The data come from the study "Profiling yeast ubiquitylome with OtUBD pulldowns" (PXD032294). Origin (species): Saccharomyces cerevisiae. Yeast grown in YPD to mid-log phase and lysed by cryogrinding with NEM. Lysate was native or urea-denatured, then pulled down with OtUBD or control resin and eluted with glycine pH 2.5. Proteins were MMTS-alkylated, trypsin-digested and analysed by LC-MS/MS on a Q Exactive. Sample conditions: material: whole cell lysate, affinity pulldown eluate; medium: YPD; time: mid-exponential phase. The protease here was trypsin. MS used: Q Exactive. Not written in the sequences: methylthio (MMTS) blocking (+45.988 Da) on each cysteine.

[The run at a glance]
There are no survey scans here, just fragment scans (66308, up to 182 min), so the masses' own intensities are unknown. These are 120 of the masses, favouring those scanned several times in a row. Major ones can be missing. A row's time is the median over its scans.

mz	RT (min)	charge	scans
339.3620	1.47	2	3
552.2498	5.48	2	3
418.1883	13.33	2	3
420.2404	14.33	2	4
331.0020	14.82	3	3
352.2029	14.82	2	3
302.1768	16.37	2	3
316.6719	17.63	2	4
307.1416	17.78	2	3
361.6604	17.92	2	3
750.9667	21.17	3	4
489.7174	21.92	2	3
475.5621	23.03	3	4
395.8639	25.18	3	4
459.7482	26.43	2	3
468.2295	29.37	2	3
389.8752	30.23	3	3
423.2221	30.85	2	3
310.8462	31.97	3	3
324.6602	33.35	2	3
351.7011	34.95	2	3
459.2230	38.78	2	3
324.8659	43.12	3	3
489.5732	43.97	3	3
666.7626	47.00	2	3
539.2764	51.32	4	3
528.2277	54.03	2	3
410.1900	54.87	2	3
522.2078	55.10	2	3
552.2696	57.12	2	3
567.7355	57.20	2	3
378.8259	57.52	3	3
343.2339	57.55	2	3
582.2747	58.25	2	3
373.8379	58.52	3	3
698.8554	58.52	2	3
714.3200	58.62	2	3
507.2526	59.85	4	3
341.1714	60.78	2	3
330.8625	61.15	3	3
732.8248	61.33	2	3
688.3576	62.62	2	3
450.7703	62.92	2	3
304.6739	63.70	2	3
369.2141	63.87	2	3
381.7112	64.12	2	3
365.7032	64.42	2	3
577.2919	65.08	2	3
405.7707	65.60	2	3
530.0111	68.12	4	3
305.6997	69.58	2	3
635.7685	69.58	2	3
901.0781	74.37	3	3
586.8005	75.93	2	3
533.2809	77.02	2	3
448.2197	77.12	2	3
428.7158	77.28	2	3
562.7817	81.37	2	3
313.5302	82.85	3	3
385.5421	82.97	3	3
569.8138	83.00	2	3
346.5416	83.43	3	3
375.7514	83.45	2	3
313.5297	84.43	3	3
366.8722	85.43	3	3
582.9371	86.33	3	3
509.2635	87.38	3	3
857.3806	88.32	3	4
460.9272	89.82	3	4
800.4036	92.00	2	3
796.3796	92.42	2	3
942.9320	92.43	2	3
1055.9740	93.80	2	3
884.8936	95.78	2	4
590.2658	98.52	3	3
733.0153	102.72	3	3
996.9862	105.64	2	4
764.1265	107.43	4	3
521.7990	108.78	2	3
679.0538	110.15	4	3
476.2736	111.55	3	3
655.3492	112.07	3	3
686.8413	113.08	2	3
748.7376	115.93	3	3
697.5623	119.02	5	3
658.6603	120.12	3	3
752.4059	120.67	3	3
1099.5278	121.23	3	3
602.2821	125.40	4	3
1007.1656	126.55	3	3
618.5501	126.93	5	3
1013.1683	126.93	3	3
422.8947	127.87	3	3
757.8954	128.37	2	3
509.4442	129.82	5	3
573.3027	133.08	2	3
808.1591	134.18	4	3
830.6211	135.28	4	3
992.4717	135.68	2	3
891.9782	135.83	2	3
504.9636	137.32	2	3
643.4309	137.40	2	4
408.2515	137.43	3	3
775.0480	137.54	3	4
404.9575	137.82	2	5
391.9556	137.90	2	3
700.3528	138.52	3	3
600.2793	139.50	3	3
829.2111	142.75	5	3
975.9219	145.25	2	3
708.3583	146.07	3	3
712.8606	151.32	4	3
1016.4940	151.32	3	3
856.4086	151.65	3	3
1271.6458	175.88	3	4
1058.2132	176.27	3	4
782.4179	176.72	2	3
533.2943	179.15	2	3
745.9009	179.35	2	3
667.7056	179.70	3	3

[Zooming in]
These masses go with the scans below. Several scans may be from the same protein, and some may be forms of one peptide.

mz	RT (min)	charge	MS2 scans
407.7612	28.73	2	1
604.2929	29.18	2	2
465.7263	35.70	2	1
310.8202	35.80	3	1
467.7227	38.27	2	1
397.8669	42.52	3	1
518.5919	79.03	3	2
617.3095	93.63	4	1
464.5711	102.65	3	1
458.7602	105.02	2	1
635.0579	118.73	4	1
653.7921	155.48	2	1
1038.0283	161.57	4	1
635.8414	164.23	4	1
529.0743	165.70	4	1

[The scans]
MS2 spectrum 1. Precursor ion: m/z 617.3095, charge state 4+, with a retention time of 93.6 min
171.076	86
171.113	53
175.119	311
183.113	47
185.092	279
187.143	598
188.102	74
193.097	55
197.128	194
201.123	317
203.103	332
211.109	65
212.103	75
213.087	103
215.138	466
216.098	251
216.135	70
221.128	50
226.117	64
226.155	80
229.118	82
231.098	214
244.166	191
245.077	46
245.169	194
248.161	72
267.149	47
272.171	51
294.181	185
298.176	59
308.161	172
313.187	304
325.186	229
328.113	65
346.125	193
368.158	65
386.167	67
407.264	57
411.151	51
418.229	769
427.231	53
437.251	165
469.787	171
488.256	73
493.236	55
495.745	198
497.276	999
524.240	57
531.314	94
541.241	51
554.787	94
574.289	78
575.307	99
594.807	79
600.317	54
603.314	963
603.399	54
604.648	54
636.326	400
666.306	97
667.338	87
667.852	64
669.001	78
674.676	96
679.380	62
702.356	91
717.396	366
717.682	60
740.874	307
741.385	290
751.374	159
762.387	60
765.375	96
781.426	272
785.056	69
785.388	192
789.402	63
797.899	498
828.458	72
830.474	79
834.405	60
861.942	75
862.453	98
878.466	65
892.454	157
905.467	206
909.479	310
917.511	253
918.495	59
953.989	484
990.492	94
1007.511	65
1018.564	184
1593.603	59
Peak annotations:
* 175.119 = y1
* 437.251 = y3
* 679.380 = y5
* 298.176 = y7+++
* 497.276 = y8++
* 554.787 = y9++
* 603.314 = y10++
* 667.338 = y11++
* 740.874 = y12++
* 797.899 = y13++
* 861.942 = y14++
* 905.467 = y15++
* 953.989 = y16++
* 636.326 = y16+++
* 674.676 = y17+++
* 717.682 = y18+++
* 751.374 = y19+++
* 785.056 = y20+++
* 215.138 = b2
* 594.807 = y10-NH3++
* 789.402 = y13-NH3++
* 197.128 = b2-H2O
* 187.143 = a2
* 185.092 = PS internal
* 201.123 = EV-CO internal
* 203.103 = TT internal
* 211.109 = EV-H2O internal
* 213.087 = DP internal
* 216.135 = SK internal
* 226.117 = QP internal
* 229.118 = EV internal
* 231.098 = TE internal
* 245.077 = ED internal
* 313.187 = PSK internal
* 328.113 = TED-H2O internal
* 346.125 = TED internal
* 427.231 = PSKN internal
* 702.356 = PSKNFQ internal
Putative peptide: ITTEDPSKNFQPDTGRLEVYR (confident, 99%)
Source protein: Pyruvate carboxylase 2 (PYC2, P32327)

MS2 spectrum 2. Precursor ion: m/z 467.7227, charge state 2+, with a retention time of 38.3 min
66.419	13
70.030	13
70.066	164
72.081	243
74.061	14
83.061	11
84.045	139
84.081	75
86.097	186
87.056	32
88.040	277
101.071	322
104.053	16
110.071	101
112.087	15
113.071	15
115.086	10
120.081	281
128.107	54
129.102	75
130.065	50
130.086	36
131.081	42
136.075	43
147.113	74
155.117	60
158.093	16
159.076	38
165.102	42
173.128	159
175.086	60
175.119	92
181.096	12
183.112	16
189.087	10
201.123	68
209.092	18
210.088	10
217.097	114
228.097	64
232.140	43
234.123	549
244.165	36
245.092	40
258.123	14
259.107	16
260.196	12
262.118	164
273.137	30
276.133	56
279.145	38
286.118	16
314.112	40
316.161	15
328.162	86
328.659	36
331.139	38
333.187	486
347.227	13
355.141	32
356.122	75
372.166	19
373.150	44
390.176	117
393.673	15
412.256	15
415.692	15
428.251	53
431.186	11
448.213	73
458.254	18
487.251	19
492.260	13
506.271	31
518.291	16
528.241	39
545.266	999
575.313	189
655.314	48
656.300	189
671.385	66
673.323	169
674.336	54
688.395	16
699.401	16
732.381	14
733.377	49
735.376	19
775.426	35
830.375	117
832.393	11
Peak annotations:
* 175.119 = y1
* 232.140 = y2
* 333.187 = y3
* 448.213 = y4
* 545.266 = y5
* 273.137 = y5++
* 673.323 = y6
* 262.118 = b2
* 390.176 = b3
* 158.093 = y1-NH3
* 316.161 = y3-NH3
* 431.186 = y4-NH3
* 528.241 = y5-NH3
* 655.314 = y6-H2O
* 656.300 = y6-NH3
* 328.162 = y6-H2O++
* 245.092 = b2-NH3
* 372.166 = b3-H2O
* 373.150 = b3-NH3
* 87.056 = a1
* 234.123 = a2
* 131.081 = TG-CO internal
* 159.076 = TG internal
* 276.133 = FQ internal
* 70.066 = immonium P
* 74.061 = immonium T
* 84.045 = immonium Q-NH3
* 88.040 = immonium D
* 101.071 = immonium Q
* 112.087 = immonium R-NH3
* 120.081 = immonium F
Putative peptide: NFQPDTGR (confident, 99%)
Source protein: Pyruvate carboxylase 2 (PYC2, P32327) (or a close relative)

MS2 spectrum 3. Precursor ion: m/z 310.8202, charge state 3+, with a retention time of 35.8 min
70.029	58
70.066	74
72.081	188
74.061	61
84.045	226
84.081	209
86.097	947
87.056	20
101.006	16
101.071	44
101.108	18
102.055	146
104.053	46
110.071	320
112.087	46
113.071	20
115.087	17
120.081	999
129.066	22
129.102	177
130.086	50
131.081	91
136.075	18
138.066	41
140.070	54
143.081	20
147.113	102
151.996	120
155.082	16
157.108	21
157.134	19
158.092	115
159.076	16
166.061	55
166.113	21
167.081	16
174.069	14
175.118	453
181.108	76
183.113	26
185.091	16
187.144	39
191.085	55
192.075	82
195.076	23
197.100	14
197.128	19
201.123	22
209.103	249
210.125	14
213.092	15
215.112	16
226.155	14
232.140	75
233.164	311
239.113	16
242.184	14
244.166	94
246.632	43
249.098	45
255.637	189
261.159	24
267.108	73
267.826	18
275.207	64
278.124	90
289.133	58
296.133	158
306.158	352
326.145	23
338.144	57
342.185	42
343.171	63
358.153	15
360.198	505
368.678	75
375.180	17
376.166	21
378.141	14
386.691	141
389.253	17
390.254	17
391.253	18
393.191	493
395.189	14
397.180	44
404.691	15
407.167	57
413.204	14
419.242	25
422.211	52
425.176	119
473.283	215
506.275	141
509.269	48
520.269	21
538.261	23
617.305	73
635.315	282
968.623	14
Peak annotations:
* 175.118 = y1
* 306.158 = y2
* 393.191 = y3
* 197.100 = y3++
* 506.275 = y4
* 635.315 = y5
* 386.691 = y6++
* 422.211 = y7++
* 159.076 = b2
* 296.133 = b3
* 425.176 = b4
* 213.092 = b4++
* 538.261 = b5
* 157.108 = y1-H2O
* 158.092 = y1-NH3
* 289.133 = y2-NH3
* 375.180 = y3-H2O
* 376.166 = y3-NH3
* 617.305 = y5-H2O
* 413.204 = y7-H2O++
* 278.124 = b3-H2O
* 407.167 = b4-H2O
* 131.081 = a2
* 397.180 = a4
* 181.108 = AH-CO internal
* 183.113 = LS-H2O internal
* 201.123 = LS internal
* 209.103 = AH internal
* 239.113 = HE-CO internal
* 249.098 = HE-H2O internal
* 267.108 = HE internal
* 338.144 = AHE internal
* 84.045 = immonium E-H2O
* 86.097 = immonium L/I
* 102.055 = immonium E
* 104.053 = immonium M
* 110.071 = immonium H
* 112.087 = immonium R-NH3
Putative peptide: SAHELSMR (confident, 99%)
Source protein: Pyruvate carboxylase 2 (PYC2, P32327)

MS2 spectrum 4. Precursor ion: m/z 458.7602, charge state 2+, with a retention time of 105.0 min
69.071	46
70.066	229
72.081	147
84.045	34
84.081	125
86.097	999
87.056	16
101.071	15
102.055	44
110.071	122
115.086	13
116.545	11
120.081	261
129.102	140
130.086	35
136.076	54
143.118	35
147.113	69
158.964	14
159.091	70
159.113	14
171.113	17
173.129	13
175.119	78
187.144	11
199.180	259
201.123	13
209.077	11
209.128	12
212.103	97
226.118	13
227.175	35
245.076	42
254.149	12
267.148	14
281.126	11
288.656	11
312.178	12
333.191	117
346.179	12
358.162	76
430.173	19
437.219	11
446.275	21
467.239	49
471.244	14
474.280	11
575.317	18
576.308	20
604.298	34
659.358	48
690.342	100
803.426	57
Peak annotations:
* 147.113 = y1
* 333.191 = y2
* 446.275 = y3
* 575.317 = y4
* 690.342 = y5
* 803.426 = y6
* 227.175 = b2
* 471.244 = b4
* 129.102 = y1-H2O
* 130.086 = y1-NH3
* 199.180 = a2
* 245.076 = DE internal
* 358.162 = IDE internal
* 84.045 = immonium E-H2O
* 84.081 = immonium K-NH3
* 86.097 = immonium L/I
* 102.055 = immonium E
* 159.091 = immonium W
Putative peptide: IIDELWK (confident, 99%)
Source protein: DNA repair protein RAD50 (RAD50, P12753)

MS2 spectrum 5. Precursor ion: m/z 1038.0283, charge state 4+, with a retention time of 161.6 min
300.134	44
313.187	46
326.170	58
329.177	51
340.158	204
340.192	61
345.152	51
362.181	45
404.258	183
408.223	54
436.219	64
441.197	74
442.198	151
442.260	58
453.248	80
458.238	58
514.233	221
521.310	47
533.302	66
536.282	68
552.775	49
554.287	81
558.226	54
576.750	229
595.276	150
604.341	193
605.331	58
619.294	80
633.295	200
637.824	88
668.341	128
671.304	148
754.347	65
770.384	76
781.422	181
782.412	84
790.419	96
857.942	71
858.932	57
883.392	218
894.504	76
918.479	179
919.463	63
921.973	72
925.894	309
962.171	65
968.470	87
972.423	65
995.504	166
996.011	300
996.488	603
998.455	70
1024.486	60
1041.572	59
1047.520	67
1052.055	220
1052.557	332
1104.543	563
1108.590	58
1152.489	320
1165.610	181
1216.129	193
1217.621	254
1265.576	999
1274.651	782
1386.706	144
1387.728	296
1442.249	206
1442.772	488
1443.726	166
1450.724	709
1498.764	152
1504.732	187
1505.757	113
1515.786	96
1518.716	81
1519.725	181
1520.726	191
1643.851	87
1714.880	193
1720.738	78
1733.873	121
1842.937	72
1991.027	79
Peak annotations:
* 404.258 = y3
* 533.302 = y4
* 604.341 = y5
* 790.419 = y6
* 918.479 = y7
* 1047.520 = y8
* 1104.543 = y9
* 552.775 = y9++
* 1217.621 = y10
* 1274.651 = y11
* 637.824 = y11++
* 1387.728 = y12
* 1515.786 = y13
* 1643.851 = y14
* 1714.880 = y15
* 857.942 = y15++
* 1842.937 = y16
* 921.973 = y16++
* 995.504 = y17++
* 1052.055 = y18++
* 1108.590 = y19++
* 1165.610 = y20++
* 1216.129 = y21++
* 1442.249 = y26++
* 595.276 = b6
* 1152.489 = b10
* 576.750 = b10++
* 1265.576 = b11
* 633.295 = b11++
* 1498.764 = y13-NH3
* 326.170 = PEV internal
* 340.158 = PGGQ internal
* 441.197 = DPEV internal
* 558.226 = YQHE internal
* 754.347 = PEVYQH internal
* 996.011 = y17++ isotope
* 1052.557 = y18++ isotope
Putative peptide: GPDPEVYQHEIPGGQLTNLLFQAQQLGLGEQWAETKR selected as M+1 (confident, 99%)
Source protein: Pyruvate carboxylase 2 (PYC2, P32327) (or a close relative)

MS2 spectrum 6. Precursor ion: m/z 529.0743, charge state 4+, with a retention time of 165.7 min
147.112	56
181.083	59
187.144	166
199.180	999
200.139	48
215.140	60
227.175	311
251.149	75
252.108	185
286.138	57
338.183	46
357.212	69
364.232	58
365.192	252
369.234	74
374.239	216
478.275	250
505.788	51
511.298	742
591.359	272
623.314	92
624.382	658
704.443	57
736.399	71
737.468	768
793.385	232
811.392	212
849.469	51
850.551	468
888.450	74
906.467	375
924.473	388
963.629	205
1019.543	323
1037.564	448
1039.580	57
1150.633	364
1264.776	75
Peak annotations:
* 147.112 = y1
* 374.239 = y3
* 511.298 = y4
* 624.382 = y5
* 737.468 = y6
* 369.234 = y6++
* 850.551 = y7
* 963.629 = y8
* 1264.776 = y11
* 227.175 = b2
* 736.399 = b7
* 849.469 = b8
* 1037.564 = b10
* 1150.633 = b11
* 357.212 = y3-NH3
* 1019.543 = b10-H2O
* 199.180 = a2
* 187.144 = LT-CO internal
* 215.140 = LT internal
* 251.149 = HL internal
* 252.108 = HN internal
* 286.138 = LGD internal
* 338.183 = LSH internal
* 364.232 = LIH internal
* 365.192 = IHN internal
* 478.275 = LIHN internal
Putative peptide: ILGDLSHLTSILILIHNIK (confident, 99%)
Source protein: ER lumen protein-retaining receptor (ERD2, P18414)

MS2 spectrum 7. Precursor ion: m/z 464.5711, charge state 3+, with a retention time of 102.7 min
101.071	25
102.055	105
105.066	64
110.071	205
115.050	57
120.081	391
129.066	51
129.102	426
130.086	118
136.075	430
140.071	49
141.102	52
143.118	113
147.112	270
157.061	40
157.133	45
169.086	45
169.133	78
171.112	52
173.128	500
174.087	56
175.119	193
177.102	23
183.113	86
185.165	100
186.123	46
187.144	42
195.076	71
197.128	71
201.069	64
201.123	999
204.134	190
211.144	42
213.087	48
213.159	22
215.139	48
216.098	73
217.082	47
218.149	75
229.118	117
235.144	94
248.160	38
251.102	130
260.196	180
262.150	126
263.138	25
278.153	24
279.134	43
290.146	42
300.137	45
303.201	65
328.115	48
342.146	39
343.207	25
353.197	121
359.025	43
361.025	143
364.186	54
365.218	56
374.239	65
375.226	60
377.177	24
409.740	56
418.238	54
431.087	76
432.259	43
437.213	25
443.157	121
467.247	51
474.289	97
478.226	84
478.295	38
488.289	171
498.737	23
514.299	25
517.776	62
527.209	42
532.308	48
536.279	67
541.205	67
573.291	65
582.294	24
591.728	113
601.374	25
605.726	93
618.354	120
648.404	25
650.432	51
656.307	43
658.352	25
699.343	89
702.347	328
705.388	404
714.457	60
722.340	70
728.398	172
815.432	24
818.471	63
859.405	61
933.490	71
Peak annotations:
* 175.119 = y1
* 290.146 = y2
* 418.238 = y3
* 618.354 = y5
* 705.388 = y6
* 353.197 = y6++
* 818.471 = y7
* 409.740 = y7++
* 933.490 = y8
* 467.247 = y8++
* 517.776 = y9++
* 582.294 = y10++
* 229.118 = b2
* 514.299 = y4-NH3
* 573.291 = y10-H2O++
* 201.123 = a2
* 102.055 = immonium E
Putative peptide: DLETDISSLKDR (confident, 99%)
Source protein: DNA repair protein RAD50 (RAD50, P12753)

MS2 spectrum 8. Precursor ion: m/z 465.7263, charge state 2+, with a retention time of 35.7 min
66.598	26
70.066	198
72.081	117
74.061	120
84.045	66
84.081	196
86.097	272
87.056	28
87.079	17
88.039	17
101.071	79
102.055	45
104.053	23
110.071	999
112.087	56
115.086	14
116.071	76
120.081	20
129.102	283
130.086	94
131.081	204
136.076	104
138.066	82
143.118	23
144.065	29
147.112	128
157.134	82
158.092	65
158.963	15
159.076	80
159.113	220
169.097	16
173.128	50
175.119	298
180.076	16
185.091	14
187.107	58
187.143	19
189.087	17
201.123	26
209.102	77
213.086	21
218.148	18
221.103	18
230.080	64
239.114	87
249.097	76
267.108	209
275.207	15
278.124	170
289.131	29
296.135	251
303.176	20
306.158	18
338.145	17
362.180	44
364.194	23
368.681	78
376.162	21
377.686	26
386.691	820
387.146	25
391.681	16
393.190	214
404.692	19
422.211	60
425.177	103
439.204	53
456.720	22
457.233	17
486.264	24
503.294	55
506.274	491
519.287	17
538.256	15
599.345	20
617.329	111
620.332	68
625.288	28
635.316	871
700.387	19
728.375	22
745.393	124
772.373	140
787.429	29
The same neutral mass as scan 3, in a different charge state and at about the same time. The peaks in common include that scan's b5, y1, y2, y3, y4, y5, y6++ and y7++.
Peak annotations:
* 175.119 = y1
* 306.158 = y2
* 393.190 = y3
* 506.274 = y4
* 635.316 = y5
* 772.373 = y6
* 386.691 = y6++
* 422.211 = y7++
* 159.076 = b2
* 296.135 = b3
* 425.177 = b4
* 538.256 = b5
* 625.288 = b6
* 158.092 = y1-NH3
* 289.131 = y2-NH3
* 376.162 = y3-NH3
* 377.686 = y6-H2O++
* 278.124 = b3-H2O
* 131.081 = a2
* 456.720 = precursor-H2O++
* 173.128 = LS-CO internal
* 201.123 = LS internal
* 209.102 = AH internal
* 239.114 = HE-CO internal
* 249.097 = HE-H2O internal
* 267.108 = HE internal
* 338.145 = AHE internal
* 84.045 = immonium E-H2O
* 86.097 = immonium L/I
* 102.055 = immonium E
* 104.053 = immonium M
* 110.071 = immonium H
* 112.087 = immonium R-NH3
Putative peptide: SAHELSMR (confident, 99%)
Source protein: Pyruvate carboxylase 2 (PYC2, P32327)

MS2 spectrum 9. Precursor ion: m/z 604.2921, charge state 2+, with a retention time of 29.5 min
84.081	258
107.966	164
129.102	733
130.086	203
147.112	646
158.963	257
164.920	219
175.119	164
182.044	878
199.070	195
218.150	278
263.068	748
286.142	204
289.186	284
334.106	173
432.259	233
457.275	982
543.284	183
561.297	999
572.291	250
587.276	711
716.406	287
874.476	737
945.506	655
Peak annotations:
* 147.112 = y1
* 218.150 = y2
* 289.186 = y3
* 457.275 = y5
* 716.406 = y7
* 874.476 = y9
* 945.506 = y10
* 263.068 = b2
* 334.106 = b3
* 129.102 = y1-H2O
* 130.086 = y1-NH3
* 199.070 = b2-CH4SO
* 572.291 = precursor-CH4SO++
* 84.081 = immonium K-NH3
Putative peptide: DM(+15.99)AGTMKPAAAK (confident, 99%)
Source protein: Pyruvate carboxylase 2 (PYC2, P32327) (or a close relative)

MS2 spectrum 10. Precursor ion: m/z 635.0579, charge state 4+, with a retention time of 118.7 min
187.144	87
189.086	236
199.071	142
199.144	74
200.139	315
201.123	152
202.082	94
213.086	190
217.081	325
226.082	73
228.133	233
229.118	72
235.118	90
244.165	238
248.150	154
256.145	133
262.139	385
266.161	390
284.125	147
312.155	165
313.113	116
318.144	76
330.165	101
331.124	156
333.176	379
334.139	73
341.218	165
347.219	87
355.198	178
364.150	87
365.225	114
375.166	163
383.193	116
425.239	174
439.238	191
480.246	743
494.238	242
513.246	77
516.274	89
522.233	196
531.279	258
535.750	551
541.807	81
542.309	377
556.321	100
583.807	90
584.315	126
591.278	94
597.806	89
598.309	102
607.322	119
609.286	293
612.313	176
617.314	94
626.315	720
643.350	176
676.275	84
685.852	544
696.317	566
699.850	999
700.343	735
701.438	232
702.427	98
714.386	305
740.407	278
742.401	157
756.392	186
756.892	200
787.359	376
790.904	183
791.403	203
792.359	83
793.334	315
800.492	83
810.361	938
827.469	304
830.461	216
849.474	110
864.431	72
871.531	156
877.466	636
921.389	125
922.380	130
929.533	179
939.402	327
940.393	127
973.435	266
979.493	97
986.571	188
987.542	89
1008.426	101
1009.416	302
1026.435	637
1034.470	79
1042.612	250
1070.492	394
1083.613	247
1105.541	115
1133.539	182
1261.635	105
Peak annotations:
* 262.139 = y2
* 333.176 = y3
* 480.246 = y4
* 609.286 = y5
* 696.317 = y6
* 810.361 = y7
* 939.402 = y8
* 1026.435 = y9
* 266.161 = b2
* 365.225 = b3
* 740.407 = b6
* 877.466 = b7
* 439.238 = b7++
* 516.274 = b9++
* 597.806 = b10++
* 626.315 = b11++
* 699.850 = b12++
* 756.392 = b13++
* 864.431 = b15++
* 591.278 = y5-H2O
* 793.334 = y7-NH3
* 921.389 = y8-H2O
* 922.380 = y8-NH3
* 1008.426 = y9-H2O
* 1009.416 = y9-NH3
* 248.150 = b2-H2O
* 347.219 = b3-H2O
* 617.314 = b11-H2O++
* 790.904 = b14-H2O++
* 849.474 = a7
* 189.086 = SE-CO internal
* 199.071 = SE-H2O internal
* 201.123 = LS internal
* 202.082 = NS internal
* 217.081 = SE internal
* 235.118 = HP internal
* 312.155 = LSE-H2O internal
* 313.113 = SEN-H2O internal
* 318.144 = PGY internal
* 330.165 = LSE internal
* 331.124 = SEN internal
* 334.139 = FAD internal
* 364.150 = SEF internal
* 375.166 = PGYG internal
* 513.246 = DFIH internal
* 522.233 = PGYGF internal
* 598.309 = b10++ isotope
* 756.892 = b13++ isotope
* 791.403 = b14-H2O++ isotope
Putative peptide: HKVDFIHPGYGFLSENSEFADK (confident, 99%)
Source protein: Pyruvate carboxylase 2 (PYC2, P32327)

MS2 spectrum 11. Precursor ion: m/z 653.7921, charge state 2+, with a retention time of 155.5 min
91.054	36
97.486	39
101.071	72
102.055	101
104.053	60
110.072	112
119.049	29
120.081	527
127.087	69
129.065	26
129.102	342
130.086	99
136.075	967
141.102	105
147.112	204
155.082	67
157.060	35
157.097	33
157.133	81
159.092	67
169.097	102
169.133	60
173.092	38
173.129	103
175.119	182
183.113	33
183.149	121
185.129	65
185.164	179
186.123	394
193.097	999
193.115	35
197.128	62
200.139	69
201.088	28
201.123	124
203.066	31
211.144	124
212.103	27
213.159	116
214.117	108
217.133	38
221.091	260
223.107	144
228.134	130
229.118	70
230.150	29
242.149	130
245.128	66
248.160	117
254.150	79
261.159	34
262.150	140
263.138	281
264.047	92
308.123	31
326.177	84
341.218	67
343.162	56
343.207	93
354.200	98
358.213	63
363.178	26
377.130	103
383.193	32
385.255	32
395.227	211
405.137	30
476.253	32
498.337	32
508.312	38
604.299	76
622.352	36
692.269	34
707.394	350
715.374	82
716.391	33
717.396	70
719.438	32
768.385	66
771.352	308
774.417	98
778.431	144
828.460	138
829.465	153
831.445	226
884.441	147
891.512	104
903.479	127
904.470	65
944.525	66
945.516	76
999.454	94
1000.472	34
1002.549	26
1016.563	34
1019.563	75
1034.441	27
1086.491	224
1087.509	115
Peak annotations:
* 147.112 = y1
* 248.160 = y2
* 395.227 = y3
* 508.312 = y4
* 622.352 = y5
* 771.352 = y6
* 884.441 = y7
* 999.454 = y8
* 1086.491 = y9
* 221.091 = b2
* 308.123 = b3
* 129.102 = y1-H2O
* 130.086 = y1-NH3
* 230.150 = y2-H2O
* 405.137 = b4-H2O
* 193.097 = a2
* 377.130 = ICN internal
* 120.081 = immonium F
* 136.075 = immonium Y
Putative peptide: GYSDICNIFTK (confident, 99%)
Source protein: Acid phosphatase PHO12 (PHO12, P38693) (or a close relative)

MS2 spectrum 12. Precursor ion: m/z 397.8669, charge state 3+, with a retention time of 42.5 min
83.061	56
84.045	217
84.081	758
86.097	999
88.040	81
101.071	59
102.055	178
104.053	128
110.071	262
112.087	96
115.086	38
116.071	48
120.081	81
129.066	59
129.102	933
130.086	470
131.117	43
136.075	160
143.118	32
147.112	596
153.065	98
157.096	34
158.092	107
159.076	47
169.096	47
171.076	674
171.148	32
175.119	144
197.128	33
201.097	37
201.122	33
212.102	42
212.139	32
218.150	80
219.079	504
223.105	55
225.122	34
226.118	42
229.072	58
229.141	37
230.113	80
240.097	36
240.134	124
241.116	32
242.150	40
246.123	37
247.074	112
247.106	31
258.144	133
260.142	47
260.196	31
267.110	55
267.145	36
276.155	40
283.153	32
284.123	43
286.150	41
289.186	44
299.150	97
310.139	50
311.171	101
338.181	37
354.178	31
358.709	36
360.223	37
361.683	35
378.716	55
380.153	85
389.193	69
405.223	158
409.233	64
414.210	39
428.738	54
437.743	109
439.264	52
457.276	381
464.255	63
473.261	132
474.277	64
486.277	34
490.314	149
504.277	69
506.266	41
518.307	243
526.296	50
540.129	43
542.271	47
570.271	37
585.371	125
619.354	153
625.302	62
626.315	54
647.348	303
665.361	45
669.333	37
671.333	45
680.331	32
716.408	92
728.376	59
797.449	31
Relative to scan 9, this peptide measures about 15.99 Da lighter. Shared peaks include scan 9's y1, y2, y3, y5 and y7. Moved by the same mass: that scan's b2 to 247.074.
Peak annotations:
* 147.112 = y1
* 218.150 = y2
* 289.186 = y3
* 360.223 = y4
* 457.276 = y5
* 229.141 = y5++
* 585.371 = y6
* 716.408 = y7
* 358.709 = y7++
* 409.233 = y8++
* 437.743 = y9++
* 473.261 = y10++
* 247.074 = b2
* 129.102 = y1-H2O
* 130.086 = y1-NH3
* 201.122 = y2-NH3
* 428.738 = y9-H2O++
* 464.255 = y10-H2O++
* 88.040 = a1
* 219.079 = a2
* 212.102 = AGT-H2O internal
* 230.113 = AGT internal
* 240.134 = PAA internal
* 311.171 = PAAA internal
* 84.081 = immonium K-NH3
* 104.053 = immonium M
Putative peptide: DMAGTMKPAAAK (confident, 99%)
Source protein: Pyruvate carboxylase 2 (PYC2, P32327) (or a close relative)

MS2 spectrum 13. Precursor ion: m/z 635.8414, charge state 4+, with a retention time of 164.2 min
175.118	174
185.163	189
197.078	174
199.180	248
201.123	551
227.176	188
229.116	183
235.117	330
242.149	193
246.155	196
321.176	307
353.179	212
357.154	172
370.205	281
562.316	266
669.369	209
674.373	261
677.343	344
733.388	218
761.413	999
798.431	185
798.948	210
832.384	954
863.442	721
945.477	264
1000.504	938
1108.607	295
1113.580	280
Peak annotations:
* 321.176 = y3
* 562.316 = y5
* 677.343 = y6
* 863.442 = y8
* 1000.504 = y9
* 1113.580 = y10
* 798.431 = y14++
* 832.384 = b7
* 945.477 = b8
* 733.388 = y13-NH3++
* 199.180 = II-CO internal
* 201.123 = DL-CO internal
* 227.176 = II internal
* 229.116 = DL internal
* 242.149 = IQ internal
* 370.205 = IQQ internal
Putative peptide: MKESVQEIIQQLIHSVDLQSSK (fairly confident, 90%)
Source protein: Phosphatidyl-N-methylethanolamine N-methyltransferase (OPI3, P05375)

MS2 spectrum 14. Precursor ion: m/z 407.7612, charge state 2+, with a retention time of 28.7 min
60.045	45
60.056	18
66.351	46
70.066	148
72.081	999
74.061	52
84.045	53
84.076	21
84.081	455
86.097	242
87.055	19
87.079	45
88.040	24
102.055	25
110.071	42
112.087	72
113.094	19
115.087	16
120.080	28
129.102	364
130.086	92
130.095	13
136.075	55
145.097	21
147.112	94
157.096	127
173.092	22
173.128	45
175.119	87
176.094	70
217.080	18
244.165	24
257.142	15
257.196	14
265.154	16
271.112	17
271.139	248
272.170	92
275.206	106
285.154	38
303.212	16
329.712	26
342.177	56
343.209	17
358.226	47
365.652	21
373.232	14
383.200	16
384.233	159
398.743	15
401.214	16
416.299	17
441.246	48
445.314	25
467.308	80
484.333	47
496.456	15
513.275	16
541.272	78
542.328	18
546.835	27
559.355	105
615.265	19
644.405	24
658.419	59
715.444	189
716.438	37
Peak annotations:
* 147.112 = y1
* 275.206 = y2
* 445.314 = y4
* 559.355 = y5
* 658.419 = y6
* 329.712 = y6++
* 715.444 = y7
* 358.226 = y7++
* 157.096 = b2
* 441.246 = b5
* 130.086 = y1-NH3
* 257.196 = y2-H2O
* 542.328 = y5-NH3
* 129.102 = a2
* 271.139 = GVN internal
* 285.154 = VNA internal
* 342.177 = GVNA internal
* 72.081 = immonium V
* 84.081 = immonium K-NH3
* 87.055 = immonium N
Putative peptide: VGVNAVKK (confident, 99%)
Source protein: Pyruvate carboxylase 2 (PYC2, P32327)

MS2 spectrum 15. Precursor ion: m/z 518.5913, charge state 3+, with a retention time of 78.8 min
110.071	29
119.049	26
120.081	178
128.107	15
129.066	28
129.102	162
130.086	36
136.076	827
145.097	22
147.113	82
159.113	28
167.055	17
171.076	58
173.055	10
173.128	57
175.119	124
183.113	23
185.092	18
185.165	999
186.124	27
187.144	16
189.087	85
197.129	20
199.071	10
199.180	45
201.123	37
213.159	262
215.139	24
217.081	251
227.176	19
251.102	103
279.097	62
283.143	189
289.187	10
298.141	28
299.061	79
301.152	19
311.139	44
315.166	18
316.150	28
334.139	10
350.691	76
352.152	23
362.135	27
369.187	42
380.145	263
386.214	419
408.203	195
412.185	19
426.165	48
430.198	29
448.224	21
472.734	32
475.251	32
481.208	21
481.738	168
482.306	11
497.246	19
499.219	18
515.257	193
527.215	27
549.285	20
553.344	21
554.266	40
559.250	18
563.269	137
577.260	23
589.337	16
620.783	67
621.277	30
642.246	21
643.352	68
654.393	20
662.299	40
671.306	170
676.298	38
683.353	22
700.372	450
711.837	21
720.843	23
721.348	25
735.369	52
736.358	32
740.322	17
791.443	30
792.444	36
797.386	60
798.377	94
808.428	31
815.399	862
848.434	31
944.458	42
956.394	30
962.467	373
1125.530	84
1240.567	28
Peak annotations:
* 147.113 = y1
* 217.081 = b2
* 380.145 = b3
* 736.358 = b6
* 497.246 = b8++
* 554.266 = b9++
* 129.102 = y1-H2O
* 130.086 = y1-NH3
* 515.257 = y8-NH3++
* 199.071 = b2-H2O
* 362.135 = b3-H2O
* 189.087 = a2
* 352.152 = a3
* 110.071 = immonium H
* 136.076 = immonium Y
Putative peptide: TDYKDIEKNYHK (fairly confident, 95%)
Source protein: DNA repair protein RAD50 (RAD50, P12753)

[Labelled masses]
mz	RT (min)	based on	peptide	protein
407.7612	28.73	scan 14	VGVNAVKK	PYC2
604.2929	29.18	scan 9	DM(+15.99)AGTMKPAAAK	PYC2 (or a close relative)
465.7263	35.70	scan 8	SAHELSMR	PYC2
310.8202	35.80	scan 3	SAHELSMR	PYC2
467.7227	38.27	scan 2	NFQPDTGR	PYC2 (or a close relative)
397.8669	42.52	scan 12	DMAGTMKPAAAK	PYC2 (or a close relative)
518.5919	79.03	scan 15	TDYKDIEKNYHK	RAD50
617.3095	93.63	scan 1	ITTEDPSKNFQPDTGRLEVYR	PYC2
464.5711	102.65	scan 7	DLETDISSLKDR	RAD50
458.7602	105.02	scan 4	IIDELWK	RAD50
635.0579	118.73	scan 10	HKVDFIHPGYGFLSENSEFADK	PYC2
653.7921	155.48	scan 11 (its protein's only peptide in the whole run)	GYSDICNIFTK	PHO12 (or a close relative) (rests on one peptide)
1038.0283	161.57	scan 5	GPDPEVYQHEIPGGQLTNLLFQAQQLGLGEQWAETKR selected as M+1	PYC2 (or a close relative)
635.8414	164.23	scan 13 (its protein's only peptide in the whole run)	MKESVQEIIQQLIHSVDLQSSK	OPI3 (rests on one peptide)
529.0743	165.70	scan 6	ILGDLSHLTSILILIHNIK	ERD2

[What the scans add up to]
- Scans 1, 2, 3, 5, 8, 9, 10, 12 and 14: 7 peptides of Pyruvate carboxylase 2 (PYC2, P32327). These scans cover residues 38-45, 94-115, 363-383, 683-690, 736-747 and 847-883 of its 1180 residues. 3 of the peptides could also come from a close relative.
- Scans 4, 7 and 15: 3 peptides of DNA repair protein RAD50 (RAD50, P12753). These scans cover residues 322-333, 1101-1112 and 1152-1158 of its 1312 residues.